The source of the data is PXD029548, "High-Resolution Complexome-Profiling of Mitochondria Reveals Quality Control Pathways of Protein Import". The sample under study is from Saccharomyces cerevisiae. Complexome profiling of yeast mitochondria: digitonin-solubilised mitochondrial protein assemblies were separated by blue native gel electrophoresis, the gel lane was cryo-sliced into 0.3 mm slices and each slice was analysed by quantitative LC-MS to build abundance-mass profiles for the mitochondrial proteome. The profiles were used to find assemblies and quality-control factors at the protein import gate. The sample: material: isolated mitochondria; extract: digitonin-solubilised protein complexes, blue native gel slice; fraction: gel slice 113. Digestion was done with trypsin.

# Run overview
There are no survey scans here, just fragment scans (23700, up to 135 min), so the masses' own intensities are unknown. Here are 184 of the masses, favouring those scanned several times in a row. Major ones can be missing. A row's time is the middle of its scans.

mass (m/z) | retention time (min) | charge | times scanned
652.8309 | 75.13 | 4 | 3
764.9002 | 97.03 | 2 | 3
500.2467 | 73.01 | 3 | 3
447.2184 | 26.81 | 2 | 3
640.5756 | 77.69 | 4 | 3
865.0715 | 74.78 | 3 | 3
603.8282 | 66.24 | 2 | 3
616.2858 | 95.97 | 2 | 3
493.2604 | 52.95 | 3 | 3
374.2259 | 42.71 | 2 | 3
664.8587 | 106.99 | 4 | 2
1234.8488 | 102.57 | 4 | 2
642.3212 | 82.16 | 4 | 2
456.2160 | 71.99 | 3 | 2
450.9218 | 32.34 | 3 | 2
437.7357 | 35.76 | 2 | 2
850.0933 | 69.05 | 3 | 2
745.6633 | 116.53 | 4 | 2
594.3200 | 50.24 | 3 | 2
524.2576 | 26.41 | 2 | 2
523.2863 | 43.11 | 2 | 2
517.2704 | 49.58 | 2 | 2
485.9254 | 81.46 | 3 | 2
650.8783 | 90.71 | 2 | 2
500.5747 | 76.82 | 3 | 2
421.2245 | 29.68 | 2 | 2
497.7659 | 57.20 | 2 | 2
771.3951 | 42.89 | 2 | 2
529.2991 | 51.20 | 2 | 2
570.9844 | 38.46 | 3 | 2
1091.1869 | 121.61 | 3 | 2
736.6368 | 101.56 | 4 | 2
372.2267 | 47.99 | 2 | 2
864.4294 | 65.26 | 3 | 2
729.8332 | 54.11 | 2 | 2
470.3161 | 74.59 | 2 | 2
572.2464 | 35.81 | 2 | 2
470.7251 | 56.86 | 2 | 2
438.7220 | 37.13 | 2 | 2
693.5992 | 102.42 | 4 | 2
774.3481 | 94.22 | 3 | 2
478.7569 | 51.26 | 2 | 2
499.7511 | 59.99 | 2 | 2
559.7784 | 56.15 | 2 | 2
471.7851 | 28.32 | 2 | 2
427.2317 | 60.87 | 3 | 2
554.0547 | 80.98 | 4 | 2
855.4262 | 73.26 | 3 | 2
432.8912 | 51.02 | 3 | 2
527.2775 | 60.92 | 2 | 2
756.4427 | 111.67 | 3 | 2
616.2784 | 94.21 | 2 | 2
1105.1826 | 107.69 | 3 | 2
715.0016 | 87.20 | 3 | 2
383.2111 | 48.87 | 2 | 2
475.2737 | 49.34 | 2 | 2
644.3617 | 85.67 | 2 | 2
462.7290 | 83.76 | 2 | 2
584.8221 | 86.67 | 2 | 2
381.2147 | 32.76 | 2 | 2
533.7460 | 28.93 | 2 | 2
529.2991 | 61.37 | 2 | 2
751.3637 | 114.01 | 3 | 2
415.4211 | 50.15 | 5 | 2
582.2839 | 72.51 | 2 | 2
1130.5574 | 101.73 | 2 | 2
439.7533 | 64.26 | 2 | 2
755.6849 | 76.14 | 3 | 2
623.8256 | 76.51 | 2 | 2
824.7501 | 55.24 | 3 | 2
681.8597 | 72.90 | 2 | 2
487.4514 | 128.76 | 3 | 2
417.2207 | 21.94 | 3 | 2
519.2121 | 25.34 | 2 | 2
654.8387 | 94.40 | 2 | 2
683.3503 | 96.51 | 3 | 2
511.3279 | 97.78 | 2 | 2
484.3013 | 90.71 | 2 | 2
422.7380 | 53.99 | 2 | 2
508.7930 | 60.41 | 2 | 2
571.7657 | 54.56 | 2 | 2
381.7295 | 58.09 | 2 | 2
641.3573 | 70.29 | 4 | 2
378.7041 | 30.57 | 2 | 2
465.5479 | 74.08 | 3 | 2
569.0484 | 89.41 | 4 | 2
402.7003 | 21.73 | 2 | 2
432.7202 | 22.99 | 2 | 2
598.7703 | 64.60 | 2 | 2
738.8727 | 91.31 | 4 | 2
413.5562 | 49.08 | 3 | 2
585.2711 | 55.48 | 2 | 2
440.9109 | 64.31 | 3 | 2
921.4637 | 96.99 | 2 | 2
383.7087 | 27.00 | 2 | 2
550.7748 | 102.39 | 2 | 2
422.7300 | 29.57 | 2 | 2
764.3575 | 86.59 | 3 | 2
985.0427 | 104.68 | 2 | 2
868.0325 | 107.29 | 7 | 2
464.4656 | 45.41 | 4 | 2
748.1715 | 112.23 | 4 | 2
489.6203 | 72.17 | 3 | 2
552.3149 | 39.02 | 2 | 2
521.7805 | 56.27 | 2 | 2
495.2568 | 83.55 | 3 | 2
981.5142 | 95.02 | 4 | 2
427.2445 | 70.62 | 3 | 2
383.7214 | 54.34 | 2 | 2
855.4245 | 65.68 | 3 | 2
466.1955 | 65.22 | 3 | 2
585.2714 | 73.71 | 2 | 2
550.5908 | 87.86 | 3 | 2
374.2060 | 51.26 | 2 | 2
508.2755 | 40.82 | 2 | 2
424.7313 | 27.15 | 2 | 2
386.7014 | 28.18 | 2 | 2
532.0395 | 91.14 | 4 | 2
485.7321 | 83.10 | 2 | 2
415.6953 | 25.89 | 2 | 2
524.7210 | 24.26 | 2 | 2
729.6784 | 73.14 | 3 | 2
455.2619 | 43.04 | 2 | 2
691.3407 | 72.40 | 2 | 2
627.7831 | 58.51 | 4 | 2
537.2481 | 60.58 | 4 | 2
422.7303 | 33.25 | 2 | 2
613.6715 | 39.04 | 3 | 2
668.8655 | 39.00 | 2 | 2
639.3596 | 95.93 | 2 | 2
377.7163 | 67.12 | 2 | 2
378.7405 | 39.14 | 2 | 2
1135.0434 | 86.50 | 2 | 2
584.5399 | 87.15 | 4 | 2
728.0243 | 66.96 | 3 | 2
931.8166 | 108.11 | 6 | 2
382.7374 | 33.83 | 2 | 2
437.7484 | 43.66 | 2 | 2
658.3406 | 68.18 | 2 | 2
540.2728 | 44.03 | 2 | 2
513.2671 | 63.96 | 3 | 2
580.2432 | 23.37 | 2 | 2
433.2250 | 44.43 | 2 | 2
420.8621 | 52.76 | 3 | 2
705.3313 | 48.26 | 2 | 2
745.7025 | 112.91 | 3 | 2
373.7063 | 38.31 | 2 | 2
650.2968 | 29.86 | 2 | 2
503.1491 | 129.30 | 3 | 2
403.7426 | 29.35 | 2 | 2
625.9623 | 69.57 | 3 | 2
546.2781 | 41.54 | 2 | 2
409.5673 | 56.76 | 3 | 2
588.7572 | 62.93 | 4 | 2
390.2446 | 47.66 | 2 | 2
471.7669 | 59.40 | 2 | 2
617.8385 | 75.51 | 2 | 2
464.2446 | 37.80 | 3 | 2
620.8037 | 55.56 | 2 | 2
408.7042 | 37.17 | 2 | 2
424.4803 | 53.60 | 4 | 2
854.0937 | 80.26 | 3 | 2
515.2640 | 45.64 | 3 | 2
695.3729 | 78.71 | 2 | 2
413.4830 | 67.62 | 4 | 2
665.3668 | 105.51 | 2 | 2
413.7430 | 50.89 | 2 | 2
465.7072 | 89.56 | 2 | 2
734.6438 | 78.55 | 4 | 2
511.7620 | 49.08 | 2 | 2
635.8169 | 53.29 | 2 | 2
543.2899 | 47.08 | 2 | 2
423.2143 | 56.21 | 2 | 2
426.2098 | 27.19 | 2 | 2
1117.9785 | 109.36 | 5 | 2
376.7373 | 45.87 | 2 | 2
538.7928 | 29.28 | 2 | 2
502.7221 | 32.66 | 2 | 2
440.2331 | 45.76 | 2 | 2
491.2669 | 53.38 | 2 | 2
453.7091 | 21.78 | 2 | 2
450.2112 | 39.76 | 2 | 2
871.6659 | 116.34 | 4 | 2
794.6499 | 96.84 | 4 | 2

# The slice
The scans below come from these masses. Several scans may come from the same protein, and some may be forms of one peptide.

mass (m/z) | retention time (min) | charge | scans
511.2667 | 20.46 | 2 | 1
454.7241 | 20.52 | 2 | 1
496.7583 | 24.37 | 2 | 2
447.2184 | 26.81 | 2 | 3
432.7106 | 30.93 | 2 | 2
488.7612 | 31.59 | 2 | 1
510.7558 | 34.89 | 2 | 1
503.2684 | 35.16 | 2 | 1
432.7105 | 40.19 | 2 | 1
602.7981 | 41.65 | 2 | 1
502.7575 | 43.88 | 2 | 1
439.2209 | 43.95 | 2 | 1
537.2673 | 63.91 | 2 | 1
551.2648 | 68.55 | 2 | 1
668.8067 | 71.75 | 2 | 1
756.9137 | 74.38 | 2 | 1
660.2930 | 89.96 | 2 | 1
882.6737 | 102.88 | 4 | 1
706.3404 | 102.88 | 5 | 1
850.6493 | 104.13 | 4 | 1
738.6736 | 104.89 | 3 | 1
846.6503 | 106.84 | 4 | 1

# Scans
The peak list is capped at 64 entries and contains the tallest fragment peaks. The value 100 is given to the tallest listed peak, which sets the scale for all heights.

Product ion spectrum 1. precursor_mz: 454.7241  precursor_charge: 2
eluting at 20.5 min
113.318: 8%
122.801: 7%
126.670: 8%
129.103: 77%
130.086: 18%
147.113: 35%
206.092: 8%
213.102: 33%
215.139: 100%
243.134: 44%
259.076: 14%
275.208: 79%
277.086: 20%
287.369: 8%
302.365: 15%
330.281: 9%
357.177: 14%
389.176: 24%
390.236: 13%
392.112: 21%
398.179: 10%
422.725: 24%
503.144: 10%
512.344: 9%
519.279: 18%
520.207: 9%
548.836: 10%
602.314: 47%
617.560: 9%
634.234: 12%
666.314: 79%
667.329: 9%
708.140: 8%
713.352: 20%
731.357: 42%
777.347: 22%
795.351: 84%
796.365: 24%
Proposed sequence: IEM(ox)EDKK
Assignment confidence: 99%
Identified fragments: 215.139 (a2) | 795.351 (y6) | 275.208 (y2) | 666.314 (y5) | 129.103 (y1-H2O) | 602.314 (y5-CH4SO) | 243.134 (b2) | 731.357 (y6-CH4SO) | 147.113 (y1) | 422.725 (prec-CH4SO 2+) | 389.176 (y6-H2O 2+) | 777.347 (y6-H2O) | 392.112 (int M(ox)ED) | 277.086 (int EM(ox)) | 130.086 (y1-NH3) | 519.279 (y4) | 259.076 (int EM(ox)-H2O) | 390.236 (y3) | 634.234 (b5) | 398.179 (y6 2+) | 520.207 (int M(ox)EDK)

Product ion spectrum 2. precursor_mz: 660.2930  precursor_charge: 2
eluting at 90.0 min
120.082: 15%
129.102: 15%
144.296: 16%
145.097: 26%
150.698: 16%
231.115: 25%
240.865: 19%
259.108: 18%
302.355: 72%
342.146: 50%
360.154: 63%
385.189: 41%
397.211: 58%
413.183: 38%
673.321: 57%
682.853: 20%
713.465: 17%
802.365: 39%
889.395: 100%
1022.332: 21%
Proposed sequence: (pyro)-QFTASEFESYK
Assignment confidence: 99%
Identified fragments: 889.395 (y7) | 360.154 (b3) | 397.211 (y3) | 673.321 (y5) | 342.146 (b3-H2O) | 802.365 (y6) | 413.183 (b4-H2O) | 231.115 (a2) | 259.108 (b2) | 129.102 (y1-H2O) | 120.082 (imm F)

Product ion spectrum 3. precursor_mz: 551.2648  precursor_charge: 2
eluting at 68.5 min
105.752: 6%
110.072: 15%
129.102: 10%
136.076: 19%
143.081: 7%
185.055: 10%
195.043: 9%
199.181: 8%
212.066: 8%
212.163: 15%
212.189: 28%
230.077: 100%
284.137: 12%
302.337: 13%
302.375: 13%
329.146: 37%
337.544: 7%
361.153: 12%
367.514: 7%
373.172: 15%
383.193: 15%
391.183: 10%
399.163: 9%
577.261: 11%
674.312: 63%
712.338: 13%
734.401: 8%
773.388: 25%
Proposed sequence: DNVVPWS(fo)EK
Assignment confidence: 90%
Identified fragments: 230.077 (b2) | 674.312 (y5) | 329.146 (b3) | 773.388 (y6) | 373.172 (y3-H2O) | 577.261 (y4) | 129.102 (y1-H2O) | 391.183 (y3) | 212.066 (b2-H2O)

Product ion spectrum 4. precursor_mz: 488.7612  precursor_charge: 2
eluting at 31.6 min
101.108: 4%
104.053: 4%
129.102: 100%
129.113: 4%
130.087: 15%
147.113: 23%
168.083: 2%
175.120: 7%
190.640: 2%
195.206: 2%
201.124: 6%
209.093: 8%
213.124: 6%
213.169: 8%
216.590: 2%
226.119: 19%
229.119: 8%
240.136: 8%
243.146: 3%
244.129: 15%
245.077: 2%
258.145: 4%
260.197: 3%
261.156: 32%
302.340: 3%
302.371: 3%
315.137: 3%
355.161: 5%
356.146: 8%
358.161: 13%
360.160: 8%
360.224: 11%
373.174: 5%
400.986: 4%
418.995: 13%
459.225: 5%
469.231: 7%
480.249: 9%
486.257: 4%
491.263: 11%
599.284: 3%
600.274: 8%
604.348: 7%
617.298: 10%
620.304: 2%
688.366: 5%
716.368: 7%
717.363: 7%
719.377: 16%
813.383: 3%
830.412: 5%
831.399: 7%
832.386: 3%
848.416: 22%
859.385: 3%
Proposed sequence: KEDLMVNK
Assignment confidence: 99%
Identified fragments: 129.102 (y1-H2O) | 261.156 (y2) | 147.113 (y1) | 848.416 (y7) | 719.377 (y6) | 244.129 (y2-NH3) | 130.087 (y1-NH3) | 358.161 (int EDL) | 491.263 (y4) | 360.224 (y3) | 617.298 (b5) | 480.249 (prec-NH3 2+) | 360.160 (int DLM) | 356.146 (b3-NH3) | 240.136 (b2-H2O) | 229.119 (int DL) | 600.274 (b5-NH3) | 604.348 (y5) | 716.368 (b6) | 831.399 (y7-NH3) | 469.231 (b4-NH3) | 201.124 (int DL-CO) | 459.225 (int DLMV) | 688.366 (a6) | 830.412 (b7) | 355.161 (b3-H2O) | 373.174 (b3) | 258.145 (b2) | 486.257 (b4) | 101.108 (a1) | 104.053 (imm M) | 243.146 (y2-H2O) | 813.383 (b7-NH3) | 599.284 (b5-H2O) | 245.077 (int ED)

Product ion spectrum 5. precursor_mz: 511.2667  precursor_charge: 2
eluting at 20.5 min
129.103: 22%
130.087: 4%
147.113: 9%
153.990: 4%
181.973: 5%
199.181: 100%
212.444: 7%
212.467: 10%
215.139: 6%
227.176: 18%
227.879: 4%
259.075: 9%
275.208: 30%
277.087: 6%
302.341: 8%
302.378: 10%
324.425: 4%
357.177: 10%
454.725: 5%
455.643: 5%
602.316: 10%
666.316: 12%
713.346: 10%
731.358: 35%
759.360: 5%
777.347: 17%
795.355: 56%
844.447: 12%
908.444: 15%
Relative to scan 1, this peptide measures about 113.09 Da heavier. Shared peaks include that scan's y1, y2, y5 and y6. Shifted by that mass, divided by the ion's charge: scan 1's y6 2+ to 454.725 (y7 2+ here).
Proposed sequence: LIEM(ox)EDKK
Assignment confidence: 99%
Identified fragments: 199.181 (a2) | 795.355 (y6) | 731.358 (y6-CH4SO) | 275.208 (y2) | 129.103 (y1-H2O) | 227.176 (b2) | 777.347 (y6-H2O) | 908.444 (y7) | 844.447 (y7-CH4SO) | 666.316 (y5) | 602.316 (y5-CH4SO) | 147.113 (y1) | 259.075 (int EM(ox)-H2O) | 277.087 (int EM(ox)) | 454.725 (y7 2+) | 130.087 (y1-NH3)

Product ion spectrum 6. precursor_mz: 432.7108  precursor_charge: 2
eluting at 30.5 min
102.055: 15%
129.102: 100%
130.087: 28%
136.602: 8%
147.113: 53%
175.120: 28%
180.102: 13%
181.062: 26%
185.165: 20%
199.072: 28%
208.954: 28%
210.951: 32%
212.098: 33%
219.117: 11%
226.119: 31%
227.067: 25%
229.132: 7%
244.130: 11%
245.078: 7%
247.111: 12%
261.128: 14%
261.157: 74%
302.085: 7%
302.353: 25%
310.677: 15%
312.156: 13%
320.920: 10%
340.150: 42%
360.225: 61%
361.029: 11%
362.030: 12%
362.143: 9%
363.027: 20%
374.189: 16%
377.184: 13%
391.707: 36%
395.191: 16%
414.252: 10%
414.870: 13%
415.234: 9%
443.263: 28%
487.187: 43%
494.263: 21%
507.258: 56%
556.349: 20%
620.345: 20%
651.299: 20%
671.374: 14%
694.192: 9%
Compared with scan 4, this peptide measures about 112.10 Da lighter. The peaks in common include scan 4's y1, y2 and y3.
Proposed sequence: EDLM(ox)VNK
Assignment confidence: 99%
Identified fragments: 129.102 (y1-H2O) | 261.157 (y2) | 360.225 (y3) | 507.258 (y4) | 147.113 (y1) | 487.187 (b4-H2O) | 340.150 (b3-H2O) | 443.263 (y4-CH4SO) | 130.087 (y1-NH3) | 227.067 (b2-H2O) | 556.349 (y5-CH4SO) | 620.345 (y5) | 310.677 (y5 2+) | 102.055 (a1) | 671.374 (y6-CH4SO) | 244.130 (y2-NH3) | 245.078 (b2)

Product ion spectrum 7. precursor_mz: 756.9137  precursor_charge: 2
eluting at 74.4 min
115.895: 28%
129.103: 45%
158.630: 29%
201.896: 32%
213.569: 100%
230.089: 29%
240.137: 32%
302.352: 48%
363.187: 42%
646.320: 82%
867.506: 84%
Proposed sequence: GIIRDNVVPWSEK
Assignment confidence: 60%
Identified fragments: 867.506 (b8) | 646.320 (y5) | 129.103 (y1-H2O) | 363.187 (y3)

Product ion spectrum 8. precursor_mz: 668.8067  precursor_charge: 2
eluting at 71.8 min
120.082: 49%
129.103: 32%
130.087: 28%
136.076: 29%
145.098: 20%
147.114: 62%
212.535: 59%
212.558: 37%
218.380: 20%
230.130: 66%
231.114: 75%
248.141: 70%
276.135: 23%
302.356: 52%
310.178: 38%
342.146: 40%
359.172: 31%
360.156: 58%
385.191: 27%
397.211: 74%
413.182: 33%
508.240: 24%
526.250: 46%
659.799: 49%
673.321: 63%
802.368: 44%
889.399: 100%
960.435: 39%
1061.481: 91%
Against scan 2, this peptide measures about 17.03 Da heavier. Shared peaks include scan 2's y3, y5, y6 and y7. Moved by the same mass: that scan's b2 to 276.135.
Proposed sequence: QFTASEFESYK
Assignment confidence: 99%
Identified fragments: 889.399 (y7) | 1061.481 (y9) | 397.211 (y3) | 248.141 (a2) | 673.321 (y5) | 147.114 (y1) | 360.156 (b3-NH3) | 659.799 (prec-H2O 2+) | 120.082 (imm F) | 526.250 (y4) | 802.368 (y6) | 960.435 (y8) | 310.178 (y2) | 129.103 (y1-H2O) | 359.172 (b3-H2O) | 136.076 (imm Y) | 130.087 (y1-NH3) | 508.240 (y4-H2O) | 276.135 (b2)

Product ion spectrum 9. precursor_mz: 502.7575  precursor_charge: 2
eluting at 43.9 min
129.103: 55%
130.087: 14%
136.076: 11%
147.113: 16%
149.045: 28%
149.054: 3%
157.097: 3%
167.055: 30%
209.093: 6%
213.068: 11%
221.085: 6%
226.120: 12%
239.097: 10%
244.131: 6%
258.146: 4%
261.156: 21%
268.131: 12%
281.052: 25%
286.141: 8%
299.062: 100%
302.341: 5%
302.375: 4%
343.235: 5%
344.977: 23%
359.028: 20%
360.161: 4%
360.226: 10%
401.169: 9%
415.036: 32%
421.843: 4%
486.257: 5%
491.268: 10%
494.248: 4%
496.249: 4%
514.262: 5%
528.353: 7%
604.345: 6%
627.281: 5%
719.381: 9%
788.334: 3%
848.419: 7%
Compared with scan 4, this peptide measures about 27.99 Da heavier. The peaks in common include scan 4's y1, y2, y3, y4, y5, y6 and y7. Moved by the same mass: that scan's b2 to 286.141, b3 to 401.169.
Proposed sequence: (fo)-KEDLMVNK
Assignment confidence: 90%
Identified fragments: 129.103 (a1) | 261.156 (y2) | 147.113 (y1) | 130.087 (y1-NH3) | 268.131 (b2-H2O) | 491.268 (y4) | 360.226 (y3) | 401.169 (b3) | 719.381 (y6) | 286.141 (b2) | 848.419 (y7) | 244.131 (y2-NH3) | 604.345 (y5) | 627.281 (b5-H2O) | 360.161 (int DLM) | 494.248 (prec-NH3 2+) | 258.146 (a2) | 496.249 (b4-H2O) | 157.097 (b1)

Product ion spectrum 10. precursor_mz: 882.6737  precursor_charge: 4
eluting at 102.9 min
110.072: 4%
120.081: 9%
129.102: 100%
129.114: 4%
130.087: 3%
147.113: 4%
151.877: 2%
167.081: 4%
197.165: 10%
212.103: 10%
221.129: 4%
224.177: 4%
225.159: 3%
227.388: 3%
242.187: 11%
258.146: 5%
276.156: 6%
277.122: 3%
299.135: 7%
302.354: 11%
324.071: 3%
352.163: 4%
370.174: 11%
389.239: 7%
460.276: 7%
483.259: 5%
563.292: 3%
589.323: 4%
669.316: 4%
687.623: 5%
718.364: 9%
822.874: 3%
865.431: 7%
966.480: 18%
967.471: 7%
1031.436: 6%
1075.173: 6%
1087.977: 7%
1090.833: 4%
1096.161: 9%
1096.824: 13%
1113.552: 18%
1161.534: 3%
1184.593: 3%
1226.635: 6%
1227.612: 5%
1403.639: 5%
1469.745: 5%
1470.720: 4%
Proposed sequence: KIPNSAIADM(ox)EKEWYHENELFTFEEALEK
Assignment confidence: 90%
Identified fragments: 129.102 (y1-H2O) | 966.480 (y8) | 1113.552 (y9) | 242.187 (b2) | 370.174 (int PNSA) | 718.364 (y6) | 120.081 (imm F) | 1096.161 (y27 3+) | 299.135 (int PNS) | 865.431 (y7) | 460.276 (y4) | 389.239 (y3) | 276.156 (y2) | 1226.635 (y10) | 258.146 (y2-H2O) | 483.259 (int PNSAI) | 110.072 (imm H) | 589.323 (y5) | 147.113 (y1) | 224.177 (b2-H2O) | 130.087 (y1-NH3) | 225.159 (b2-NH3)

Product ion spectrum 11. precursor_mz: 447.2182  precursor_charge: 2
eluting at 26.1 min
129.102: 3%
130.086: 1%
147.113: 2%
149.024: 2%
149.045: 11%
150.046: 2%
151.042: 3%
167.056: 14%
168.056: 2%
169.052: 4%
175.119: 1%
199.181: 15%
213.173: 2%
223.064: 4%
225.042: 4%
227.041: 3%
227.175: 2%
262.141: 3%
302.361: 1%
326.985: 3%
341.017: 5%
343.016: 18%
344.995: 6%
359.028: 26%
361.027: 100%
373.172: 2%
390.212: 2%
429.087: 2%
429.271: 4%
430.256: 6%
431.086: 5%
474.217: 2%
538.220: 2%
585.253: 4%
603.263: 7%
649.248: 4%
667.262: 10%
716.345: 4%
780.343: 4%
Against scan 5, the neutral mass is about 128.10 Da lighter. Recurring here: scan 5's b2 and y1. Moved by the same mass: that scan's y5 to 538.220 (y4 here), y6 to 667.262 (y5 here), y7 to 780.343 (y6 here).
Proposed sequence: LIEM(ox)EDK
Assignment confidence: 99%
Identified fragments: 199.181 (a2) | 667.262 (y5) | 603.263 (y5-CH4SO) | 780.343 (y6) | 649.248 (y5-H2O) | 716.345 (y6-CH4SO) | 262.141 (y2) | 129.102 (y1-H2O) | 147.113 (y1) | 373.172 (y3-H2O) | 538.220 (y4) | 227.175 (b2) | 474.217 (y4-CH4SO) | 130.086 (y1-NH3)

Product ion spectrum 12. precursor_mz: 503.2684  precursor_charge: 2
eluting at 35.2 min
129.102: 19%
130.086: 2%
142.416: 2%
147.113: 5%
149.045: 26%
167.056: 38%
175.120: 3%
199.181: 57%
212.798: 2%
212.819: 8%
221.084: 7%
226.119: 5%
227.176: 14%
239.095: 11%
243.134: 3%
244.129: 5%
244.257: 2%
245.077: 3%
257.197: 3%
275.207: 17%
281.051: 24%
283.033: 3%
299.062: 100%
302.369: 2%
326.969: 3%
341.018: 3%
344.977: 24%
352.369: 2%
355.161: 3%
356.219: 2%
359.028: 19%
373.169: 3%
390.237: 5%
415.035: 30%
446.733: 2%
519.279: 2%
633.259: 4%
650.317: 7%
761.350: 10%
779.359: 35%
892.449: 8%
Relative to scan 5, the neutral mass is about 16.00 Da lighter. The peaks in common include that scan's b2, y1 and y2. Moved by the same mass, divided by the ion's charge: scan 5's y5 to 650.317, y6 to 779.359, y7 to 892.449, y7 2+ to 446.733.
Proposed sequence: LIEMEDKK
Assignment confidence: 99%
Identified fragments: 199.181 (a2) | 779.359 (y6) | 129.102 (y1-H2O) | 275.207 (y2) | 227.176 (b2) | 761.350 (y6-H2O) | 892.449 (y7) | 650.317 (y5) | 147.113 (y1) | 390.237 (y3) | 257.197 (y2-H2O) | 356.219 (b3) | 519.279 (y4) | 446.733 (y7 2+) | 130.086 (y1-NH3)

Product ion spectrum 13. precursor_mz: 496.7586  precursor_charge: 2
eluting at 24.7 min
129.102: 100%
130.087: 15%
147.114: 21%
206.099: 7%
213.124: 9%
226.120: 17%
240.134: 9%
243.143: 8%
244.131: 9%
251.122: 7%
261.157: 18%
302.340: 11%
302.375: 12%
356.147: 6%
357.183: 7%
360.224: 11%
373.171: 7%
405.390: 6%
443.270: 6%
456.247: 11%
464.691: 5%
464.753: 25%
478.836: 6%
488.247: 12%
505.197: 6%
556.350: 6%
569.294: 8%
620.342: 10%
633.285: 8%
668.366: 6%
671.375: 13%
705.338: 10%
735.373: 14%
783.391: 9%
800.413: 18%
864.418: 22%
Compared with scan 4, this peptide measures about 15.99 Da heavier. Shared peaks include that scan's b3, y1, y2 and y3. Shifted by that mass: scan 4's b5 to 633.285, y5 to 620.342, y6 to 735.373, y7 to 864.418.
Proposed sequence: KEDLM(ox)VNK
Assignment confidence: 99%
Identified fragments: 129.102 (y1-H2O) | 864.418 (y7) | 147.114 (y1) | 800.413 (y7-CH4SO) | 261.157 (y2) | 130.087 (y1-NH3) | 735.373 (y6) | 671.375 (y6-CH4SO) | 488.247 (prec-NH3 2+) | 360.224 (y3) | 620.342 (y5) | 244.131 (y2-NH3) | 240.134 (b2-H2O) | 633.285 (b5) | 569.294 (b5-CH4SO) | 373.171 (b3) | 556.350 (y5-CH4SO) | 356.147 (b3-NH3) | 668.366 (b6-CH4SO) | 505.197 (int EDLM(ox))

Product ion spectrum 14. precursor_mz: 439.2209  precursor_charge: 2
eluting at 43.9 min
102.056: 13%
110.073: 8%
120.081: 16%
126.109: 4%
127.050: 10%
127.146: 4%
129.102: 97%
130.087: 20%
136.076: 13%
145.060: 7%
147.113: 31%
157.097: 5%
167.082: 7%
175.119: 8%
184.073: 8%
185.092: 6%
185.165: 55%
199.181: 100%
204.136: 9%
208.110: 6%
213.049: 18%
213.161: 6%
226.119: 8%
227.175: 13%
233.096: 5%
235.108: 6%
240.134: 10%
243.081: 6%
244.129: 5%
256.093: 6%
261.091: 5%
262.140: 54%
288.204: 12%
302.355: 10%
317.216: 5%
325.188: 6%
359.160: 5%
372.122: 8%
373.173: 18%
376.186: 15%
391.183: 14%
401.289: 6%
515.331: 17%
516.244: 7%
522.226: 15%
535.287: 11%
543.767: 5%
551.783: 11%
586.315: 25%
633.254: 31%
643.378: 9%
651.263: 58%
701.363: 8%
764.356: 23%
Compared with scan 11, the neutral mass is about 15.99 Da lighter. The peaks in common include that scan's b2, y1 and y2. Moved by the same mass: scan 11's y4 to 522.226, y5 to 651.263, y6 to 764.356.
Proposed sequence: LIEMEDK
Assignment confidence: 99%
Identified fragments: 199.181 (a2) | 129.102 (y1-H2O) | 651.263 (y5) | 262.140 (y2) | 633.254 (y5-H2O) | 147.113 (y1) | 764.356 (y6) | 130.087 (y1-NH3) | 373.173 (y3-H2O) | 522.226 (y4) | 391.183 (y3) | 227.175 (b2) | 102.056 (imm E) | 243.081 (int EM-H2O) | 261.091 (int EM) | 233.096 (int EM-CO) | 244.129 (y2-H2O)

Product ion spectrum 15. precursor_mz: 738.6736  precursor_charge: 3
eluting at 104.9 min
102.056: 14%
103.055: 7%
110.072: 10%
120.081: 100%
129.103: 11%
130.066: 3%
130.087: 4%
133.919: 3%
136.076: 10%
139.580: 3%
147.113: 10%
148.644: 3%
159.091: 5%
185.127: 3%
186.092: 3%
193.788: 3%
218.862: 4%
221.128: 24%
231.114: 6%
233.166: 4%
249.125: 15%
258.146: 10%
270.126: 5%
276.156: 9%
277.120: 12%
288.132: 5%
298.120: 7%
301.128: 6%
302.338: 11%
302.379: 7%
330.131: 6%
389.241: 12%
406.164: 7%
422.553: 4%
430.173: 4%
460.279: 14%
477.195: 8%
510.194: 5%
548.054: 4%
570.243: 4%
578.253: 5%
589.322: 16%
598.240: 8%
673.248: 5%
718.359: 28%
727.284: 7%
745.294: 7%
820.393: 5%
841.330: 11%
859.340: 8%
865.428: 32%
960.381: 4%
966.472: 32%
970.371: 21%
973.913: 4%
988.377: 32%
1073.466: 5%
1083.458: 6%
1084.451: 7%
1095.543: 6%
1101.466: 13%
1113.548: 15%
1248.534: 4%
Compared with scan 10, this peptide measures about 1313.67 Da lighter. Recurring here: that scan's y2, y3, y4, y5, y6, y7, y8 and y9.
Proposed sequence: EWYHENELFTFEEALEK
Assignment confidence: 99%
Identified fragments: 120.081 (imm F) | 966.472 (y8) | 865.428 (y7) | 988.377 (b7) | 718.359 (y6) | 221.128 (int FT-CO) | 970.371 (b7-H2O) | 589.322 (y5) | 1113.548 (y9) | 249.125 (int FT) | 460.279 (y4) | 102.056 (a1) | 1101.466 (b8) | 277.120 (int FE) | 389.241 (y3) | 841.330 (b6-H2O) | 129.103 (y1-H2O) | 110.072 (imm H) | 136.076 (imm Y) | 147.113 (y1) | 258.146 (y2-H2O) | 276.156 (y2) | 859.340 (b6) | 598.240 (b4-H2O) | 745.294 (b5) | 1084.451 (b8-H2O isotope) | 298.120 (b2-H2O) | 727.284 (b5-H2O) | 406.164 (int FEE) | 330.131 (int EEA) | 1095.543 (y9-H2O) | 231.114 (int FT-H2O) | 301.128 (int YH) | 1083.458 (b8-H2O) | 288.132 (a2) | 1073.466 (a8) | 159.091 (imm W) | 510.194 (int HENE) | 430.173 (b6 2+) | 1248.534 (b9) | 960.381 (a7) | 130.087 (y1-NH3) | 185.127 (int AL) | 130.066 (y2-NH3 2+)

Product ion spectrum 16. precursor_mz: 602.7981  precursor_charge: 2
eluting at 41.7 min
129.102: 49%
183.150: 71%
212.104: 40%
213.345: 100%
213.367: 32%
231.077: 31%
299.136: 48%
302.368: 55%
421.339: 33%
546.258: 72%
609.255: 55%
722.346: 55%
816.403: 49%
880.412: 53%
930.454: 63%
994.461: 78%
Proposed sequence: IPNSAIADM(ox)EK
Assignment confidence: 99%
Identified fragments: 994.461 (y9) | 546.258 (y10 2+) | 183.150 (a2) | 930.454 (y9-CH4SO) | 722.346 (y6) | 609.255 (y5) | 880.412 (y8) | 129.102 (y1-H2O) | 299.136 (int PNS) | 212.104 (int PN)

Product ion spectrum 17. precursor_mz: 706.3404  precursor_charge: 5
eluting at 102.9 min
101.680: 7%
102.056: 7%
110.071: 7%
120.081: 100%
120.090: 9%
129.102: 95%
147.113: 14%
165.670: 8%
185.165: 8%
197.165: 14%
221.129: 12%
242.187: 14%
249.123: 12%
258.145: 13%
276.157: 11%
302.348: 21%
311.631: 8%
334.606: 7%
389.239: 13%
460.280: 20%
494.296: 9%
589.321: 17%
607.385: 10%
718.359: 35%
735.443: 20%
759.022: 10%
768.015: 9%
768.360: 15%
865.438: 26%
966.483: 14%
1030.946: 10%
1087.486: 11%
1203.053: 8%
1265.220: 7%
Same neutral mass as scan 10, at another charge and at about the same time. Shared peaks include scan 10's y1, y2, y3, y4, y5, y6, y7 and y8.
Proposed sequence: KIPNSAIADM(ox)EKEWYHENELFTFEEALEK
Assignment confidence: 90%
Identified fragments: 120.081 (imm F) | 129.102 (y1-H2O) | 718.359 (y6) | 865.438 (y7) | 460.280 (y4) | 589.321 (y5) | 242.187 (b2) | 966.483 (y8) | 147.113 (y1) | 389.239 (y3) | 258.145 (y2-H2O) | 221.129 (int FT-CO) | 249.123 (int FT) | 276.157 (y2) | 768.015 (b19 3+) | 102.056 (imm E) | 110.071 (imm H)

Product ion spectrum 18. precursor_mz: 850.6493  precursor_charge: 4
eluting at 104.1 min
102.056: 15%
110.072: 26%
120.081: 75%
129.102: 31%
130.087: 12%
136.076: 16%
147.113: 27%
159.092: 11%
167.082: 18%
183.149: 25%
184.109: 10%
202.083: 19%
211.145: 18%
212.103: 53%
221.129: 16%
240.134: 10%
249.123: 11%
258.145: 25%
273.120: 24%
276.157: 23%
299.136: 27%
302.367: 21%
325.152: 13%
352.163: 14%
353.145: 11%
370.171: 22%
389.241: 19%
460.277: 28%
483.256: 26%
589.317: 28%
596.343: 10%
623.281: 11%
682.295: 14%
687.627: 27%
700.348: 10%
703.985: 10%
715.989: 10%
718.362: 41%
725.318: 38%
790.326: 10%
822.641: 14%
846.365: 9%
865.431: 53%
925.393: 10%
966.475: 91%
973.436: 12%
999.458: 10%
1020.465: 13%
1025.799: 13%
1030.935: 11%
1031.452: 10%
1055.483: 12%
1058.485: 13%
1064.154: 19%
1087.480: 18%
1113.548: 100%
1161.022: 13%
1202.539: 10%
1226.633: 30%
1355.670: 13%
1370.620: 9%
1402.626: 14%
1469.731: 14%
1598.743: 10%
Compared with scan 17, this peptide measures about 128.10 Da lighter. The peaks in common include scan 17's y1, y2, y3, y4, y5, y6, y7 and y8. Moved by the same mass, divided by the ion's charge: scan 17's b19 3+ to 725.318 (b18 3+ here).
Proposed sequence: IPNSAIADM(ox)EKEWYHENELFTFEEALEK
Assignment confidence: 99%
Identified fragments: 1113.548 (y9) | 966.475 (y8) | 120.081 (imm F) | 865.431 (y7) | 212.103 (int PN) | 718.362 (y6) | 725.318 (b18 3+) | 129.102 (y1-H2O) | 1226.633 (y10) | 460.277 (y4) | 589.317 (y5) | 147.113 (y1) | 299.136 (int PNS) | 483.256 (b5) | 110.072 (imm H) | 258.145 (y2-H2O) | 183.149 (a2) | 273.120 (int NSA) | 276.157 (y2) | 370.171 (int PNSA) | 389.241 (y3) | 202.083 (int NS) | 1087.480 (b18 2+) | 211.145 (b2) | 136.076 (imm Y) | 221.129 (int FT-CO) | 102.056 (imm E) | 1469.731 (y12) | 1402.626 (y22 2+) | 1355.670 (y11) | 1025.799 (y25 3+) | 1058.485 (b10) | 130.087 (y1-NH3) | 249.123 (int FT) | 159.092 (imm W) | 184.109 (int PN-CO) | 596.343 (b6) | 1598.743 (y13) | 700.348 (y6-H2O) | 1370.620 (y22-CH4SO 2+)

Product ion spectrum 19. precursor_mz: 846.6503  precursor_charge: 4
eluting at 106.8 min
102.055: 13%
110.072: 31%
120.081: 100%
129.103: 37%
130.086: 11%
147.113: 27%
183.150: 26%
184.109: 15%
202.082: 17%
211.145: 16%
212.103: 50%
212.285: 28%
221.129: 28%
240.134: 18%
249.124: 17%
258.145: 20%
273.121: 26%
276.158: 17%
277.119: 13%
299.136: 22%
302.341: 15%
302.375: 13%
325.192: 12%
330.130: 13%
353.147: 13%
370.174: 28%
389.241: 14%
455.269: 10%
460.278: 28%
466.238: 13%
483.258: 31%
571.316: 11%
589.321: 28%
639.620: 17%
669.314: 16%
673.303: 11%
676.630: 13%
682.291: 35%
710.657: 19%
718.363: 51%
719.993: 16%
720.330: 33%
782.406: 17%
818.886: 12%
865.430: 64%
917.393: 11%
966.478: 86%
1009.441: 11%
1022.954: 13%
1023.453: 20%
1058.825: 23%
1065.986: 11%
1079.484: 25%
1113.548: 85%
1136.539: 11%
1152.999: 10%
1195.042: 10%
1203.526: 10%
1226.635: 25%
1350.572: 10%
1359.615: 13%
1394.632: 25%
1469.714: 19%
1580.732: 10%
Compared with scan 18, the neutral mass is about 16.00 Da lighter. Shared peaks include that scan's y4, y5, y6, y7, y8, y9, y10 and y12. Moved by the same mass, divided by the ion's charge: that scan's b18 2+ to 1079.484, b18 3+ to 719.993, y22 2+ to 1394.632.
Proposed sequence: IPNSAIADMEKEWYHENELFTFEEALEK
Assignment confidence: 99%
Identified fragments: 120.081 (imm F) | 966.478 (y8) | 1113.548 (y9) | 865.430 (y7) | 718.363 (y6) | 212.103 (int PN) | 129.103 (y1-H2O) | 720.330 (b18 3+ isotope) | 110.072 (imm H) | 483.258 (b5) | 370.174 (int PNSA) | 589.321 (y5) | 221.129 (int FT-CO) | 460.278 (y4) | 147.113 (y1) | 183.150 (a2) | 273.121 (int NSA) | 1079.484 (b18 2+) | 1394.632 (y22 2+) | 1226.635 (y10) | 299.136 (int PNS) | 258.145 (y2-H2O) | 1469.714 (y12) | 202.082 (int NS) | 276.158 (y2) | 782.406 (b8) | 249.124 (int FT) | 211.145 (b2) | 719.993 (b18 3+) | 184.109 (int PN-CO) | 389.241 (y3) | 277.119 (int FE) | 330.130 (int EEA) | 102.055 (imm E) | 325.192 (b3) | 130.086 (y1-NH3) | 571.316 (y5-H2O)

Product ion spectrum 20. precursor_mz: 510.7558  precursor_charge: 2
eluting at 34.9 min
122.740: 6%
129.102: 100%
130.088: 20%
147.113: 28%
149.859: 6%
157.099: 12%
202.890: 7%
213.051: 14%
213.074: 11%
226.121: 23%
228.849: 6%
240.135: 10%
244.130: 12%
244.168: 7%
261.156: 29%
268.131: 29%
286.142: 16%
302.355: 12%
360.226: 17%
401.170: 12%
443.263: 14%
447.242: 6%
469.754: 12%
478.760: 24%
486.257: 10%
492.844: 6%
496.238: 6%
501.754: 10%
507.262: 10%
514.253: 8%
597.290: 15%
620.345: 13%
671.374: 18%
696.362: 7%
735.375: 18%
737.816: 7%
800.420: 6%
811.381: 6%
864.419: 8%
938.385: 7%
Relative to scan 9, the neutral mass is about 16.00 Da heavier. The peaks in common include scan 9's b1, b2, b3, y1, y2 and y3. Shifted by that mass: scan 9's y4 to 507.262, y5 to 620.345, y6 to 735.375, y7 to 864.419.
Proposed sequence: (fo)-KEDLM(ox)VNK
Assignment confidence: 90%
Identified fragments: 129.102 (a1) | 261.156 (y2) | 268.131 (b2-H2O) | 147.113 (y1) | 478.760 (prec-CH4SO 2+) | 130.088 (y1-NH3) | 735.375 (y6) | 671.374 (y6-CH4SO) | 360.226 (y3) | 286.142 (b2) | 597.290 (b5-CH4SO) | 443.263 (y4-CH4SO) | 620.345 (y5) | 244.130 (y2-NH3) | 401.170 (b3) | 157.099 (b1) | 507.262 (y4) | 486.257 (a4) | 501.754 (prec-H2O 2+) | 864.419 (y7) | 514.253 (b4) | 696.362 (b6-CH4SO) | 496.238 (b4-H2O) | 800.420 (y7-CH4SO)

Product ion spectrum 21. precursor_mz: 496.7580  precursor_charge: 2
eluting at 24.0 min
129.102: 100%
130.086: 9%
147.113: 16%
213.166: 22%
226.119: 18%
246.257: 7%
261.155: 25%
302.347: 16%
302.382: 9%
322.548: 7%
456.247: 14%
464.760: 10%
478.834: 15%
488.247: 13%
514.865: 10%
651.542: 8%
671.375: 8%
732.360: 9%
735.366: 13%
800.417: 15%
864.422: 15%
Same precursor as scan 13. Recurring here: scan 13's y1, y2 and y6.
Proposed sequence: KEDLM(ox)VNK
Assignment confidence: 99%
Identified fragments: 129.102 (y1-H2O) | 261.155 (y2) | 147.113 (y1) | 800.417 (y7-CH4SO) | 735.366 (y6) | 488.247 (prec-NH3 2+) | 464.760 (prec-CH4SO 2+) | 732.360 (b6) | 130.086 (y1-NH3) | 671.375 (y6-CH4SO)

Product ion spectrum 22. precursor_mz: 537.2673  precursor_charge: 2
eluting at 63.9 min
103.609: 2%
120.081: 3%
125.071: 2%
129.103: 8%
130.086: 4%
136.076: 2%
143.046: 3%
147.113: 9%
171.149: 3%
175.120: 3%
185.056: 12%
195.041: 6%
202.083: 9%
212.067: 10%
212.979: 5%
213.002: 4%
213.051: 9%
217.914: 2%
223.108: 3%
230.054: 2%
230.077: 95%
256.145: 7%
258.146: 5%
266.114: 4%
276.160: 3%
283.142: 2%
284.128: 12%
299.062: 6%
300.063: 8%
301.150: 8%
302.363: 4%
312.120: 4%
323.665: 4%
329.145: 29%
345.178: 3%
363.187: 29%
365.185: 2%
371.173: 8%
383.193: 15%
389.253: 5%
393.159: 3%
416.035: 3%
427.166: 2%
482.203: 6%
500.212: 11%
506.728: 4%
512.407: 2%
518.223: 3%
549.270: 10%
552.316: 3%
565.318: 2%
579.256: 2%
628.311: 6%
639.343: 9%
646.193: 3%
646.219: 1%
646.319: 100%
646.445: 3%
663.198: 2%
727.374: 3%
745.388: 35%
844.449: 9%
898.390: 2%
Relative to scan 3, this peptide measures about 28.00 Da lighter. Recurring here: scan 3's b2 and b3. Shifted by that mass: that scan's y3 to 363.187, y4 to 549.270, y5 to 646.319, y6 to 745.388.
Proposed sequence: DNVVPWSEK
Assignment confidence: 99%
Identified fragments: 646.319 (y5) | 230.077 (b2) | 745.388 (y6) | 329.145 (b3) | 363.187 (y3) | 500.212 (int PWSE) | 549.270 (y4) | 212.067 (b2-H2O) | 202.083 (a2) | 147.113 (y1) | 213.051 (b2-NH3) | 844.449 (y7) | 301.150 (a3) | 371.173 (int PWS) | 129.103 (y1-H2O) | 628.311 (y5-H2O) | 258.146 (y2-H2O) | 130.086 (y1-NH3) | 323.665 (y5 2+) | 312.120 (b3-NH3) | 345.178 (y3-H2O) | 727.374 (y6-H2O)

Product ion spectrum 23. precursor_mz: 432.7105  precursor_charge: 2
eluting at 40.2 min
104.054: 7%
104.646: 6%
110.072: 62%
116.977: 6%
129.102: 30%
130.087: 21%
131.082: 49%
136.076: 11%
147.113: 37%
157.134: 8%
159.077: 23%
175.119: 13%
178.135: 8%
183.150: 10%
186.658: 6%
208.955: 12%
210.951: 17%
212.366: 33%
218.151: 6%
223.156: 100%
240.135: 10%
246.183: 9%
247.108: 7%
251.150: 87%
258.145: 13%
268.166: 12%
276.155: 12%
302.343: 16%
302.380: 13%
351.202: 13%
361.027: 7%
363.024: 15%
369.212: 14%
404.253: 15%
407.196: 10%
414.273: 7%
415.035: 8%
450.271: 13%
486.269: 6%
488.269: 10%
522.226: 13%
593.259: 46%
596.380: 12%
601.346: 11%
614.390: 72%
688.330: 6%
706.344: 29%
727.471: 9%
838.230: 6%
Proposed sequence: SAIADMEK
Assignment confidence: 99%
Identified fragments: 131.082 (a2) | 593.259 (y5) | 147.113 (y1) | 129.102 (y1-H2O) | 706.344 (y6) | 159.077 (b2) | 130.087 (y1-NH3) | 258.145 (y2-H2O) | 522.226 (y4) | 276.155 (y2) | 407.196 (y3) | 104.054 (imm M) | 688.330 (y6-H2O)

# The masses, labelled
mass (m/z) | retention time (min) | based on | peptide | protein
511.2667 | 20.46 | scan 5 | LIEM(ox)EDKK | ICL2
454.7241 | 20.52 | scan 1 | IEM(ox)EDKK | ICL2
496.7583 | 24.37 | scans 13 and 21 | KEDLM(ox)VNK | ICL2
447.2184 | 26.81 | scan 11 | LIEM(ox)EDK | ICL2
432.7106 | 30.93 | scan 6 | EDLM(ox)VNK | ICL2
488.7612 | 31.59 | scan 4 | KEDLMVNK | ICL2
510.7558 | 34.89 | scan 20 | (fo)-KEDLM(ox)VNK | ICL2
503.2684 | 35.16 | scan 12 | LIEMEDKK | ICL2
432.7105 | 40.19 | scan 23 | SAIADMEK | ICL2
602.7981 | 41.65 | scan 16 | IPNSAIADM(ox)EK | ICL2
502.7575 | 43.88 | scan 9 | (fo)-KEDLMVNK | ICL2
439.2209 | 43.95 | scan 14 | LIEMEDK | ICL2
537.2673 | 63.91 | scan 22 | DNVVPWSEK | ICL2
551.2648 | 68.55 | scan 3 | DNVVPWS(fo)EK | ICL2
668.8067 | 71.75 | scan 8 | QFTASEFESYK | ICL2
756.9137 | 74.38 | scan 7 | GIIRDNVVPWSEK (uncertain) | ICL2, if the peptide is right
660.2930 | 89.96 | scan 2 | (pyro)-QFTASEFESYK | ICL2
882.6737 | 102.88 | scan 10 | KIPNSAIADM(ox)EKEWYHENELFTFEEALEK | ICL2
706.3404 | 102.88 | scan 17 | KIPNSAIADM(ox)EKEWYHENELFTFEEALEK | ICL2
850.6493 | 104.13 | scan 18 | IPNSAIADM(ox)EKEWYHENELFTFEEALEK | ICL2
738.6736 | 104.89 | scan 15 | EWYHENELFTFEEALEK | ICL2
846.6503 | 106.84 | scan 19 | IPNSAIADMEKEWYHENELFTFEEALEK | ICL2

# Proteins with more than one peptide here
- Scans 1, 2, 3, 4, 5, 6, 8, 9, 10, 11, 12, 13, 14, 15, 16, 17, 18, 19, 20, 21, 22 and 23: 12 peptides of Mitochondrial 2-methylisocitrate lyase ICL2 (ICL2, Q12031). These scans cover residues 302-357 and 360-367 of its 575 residues. Scan 7 may belong here too.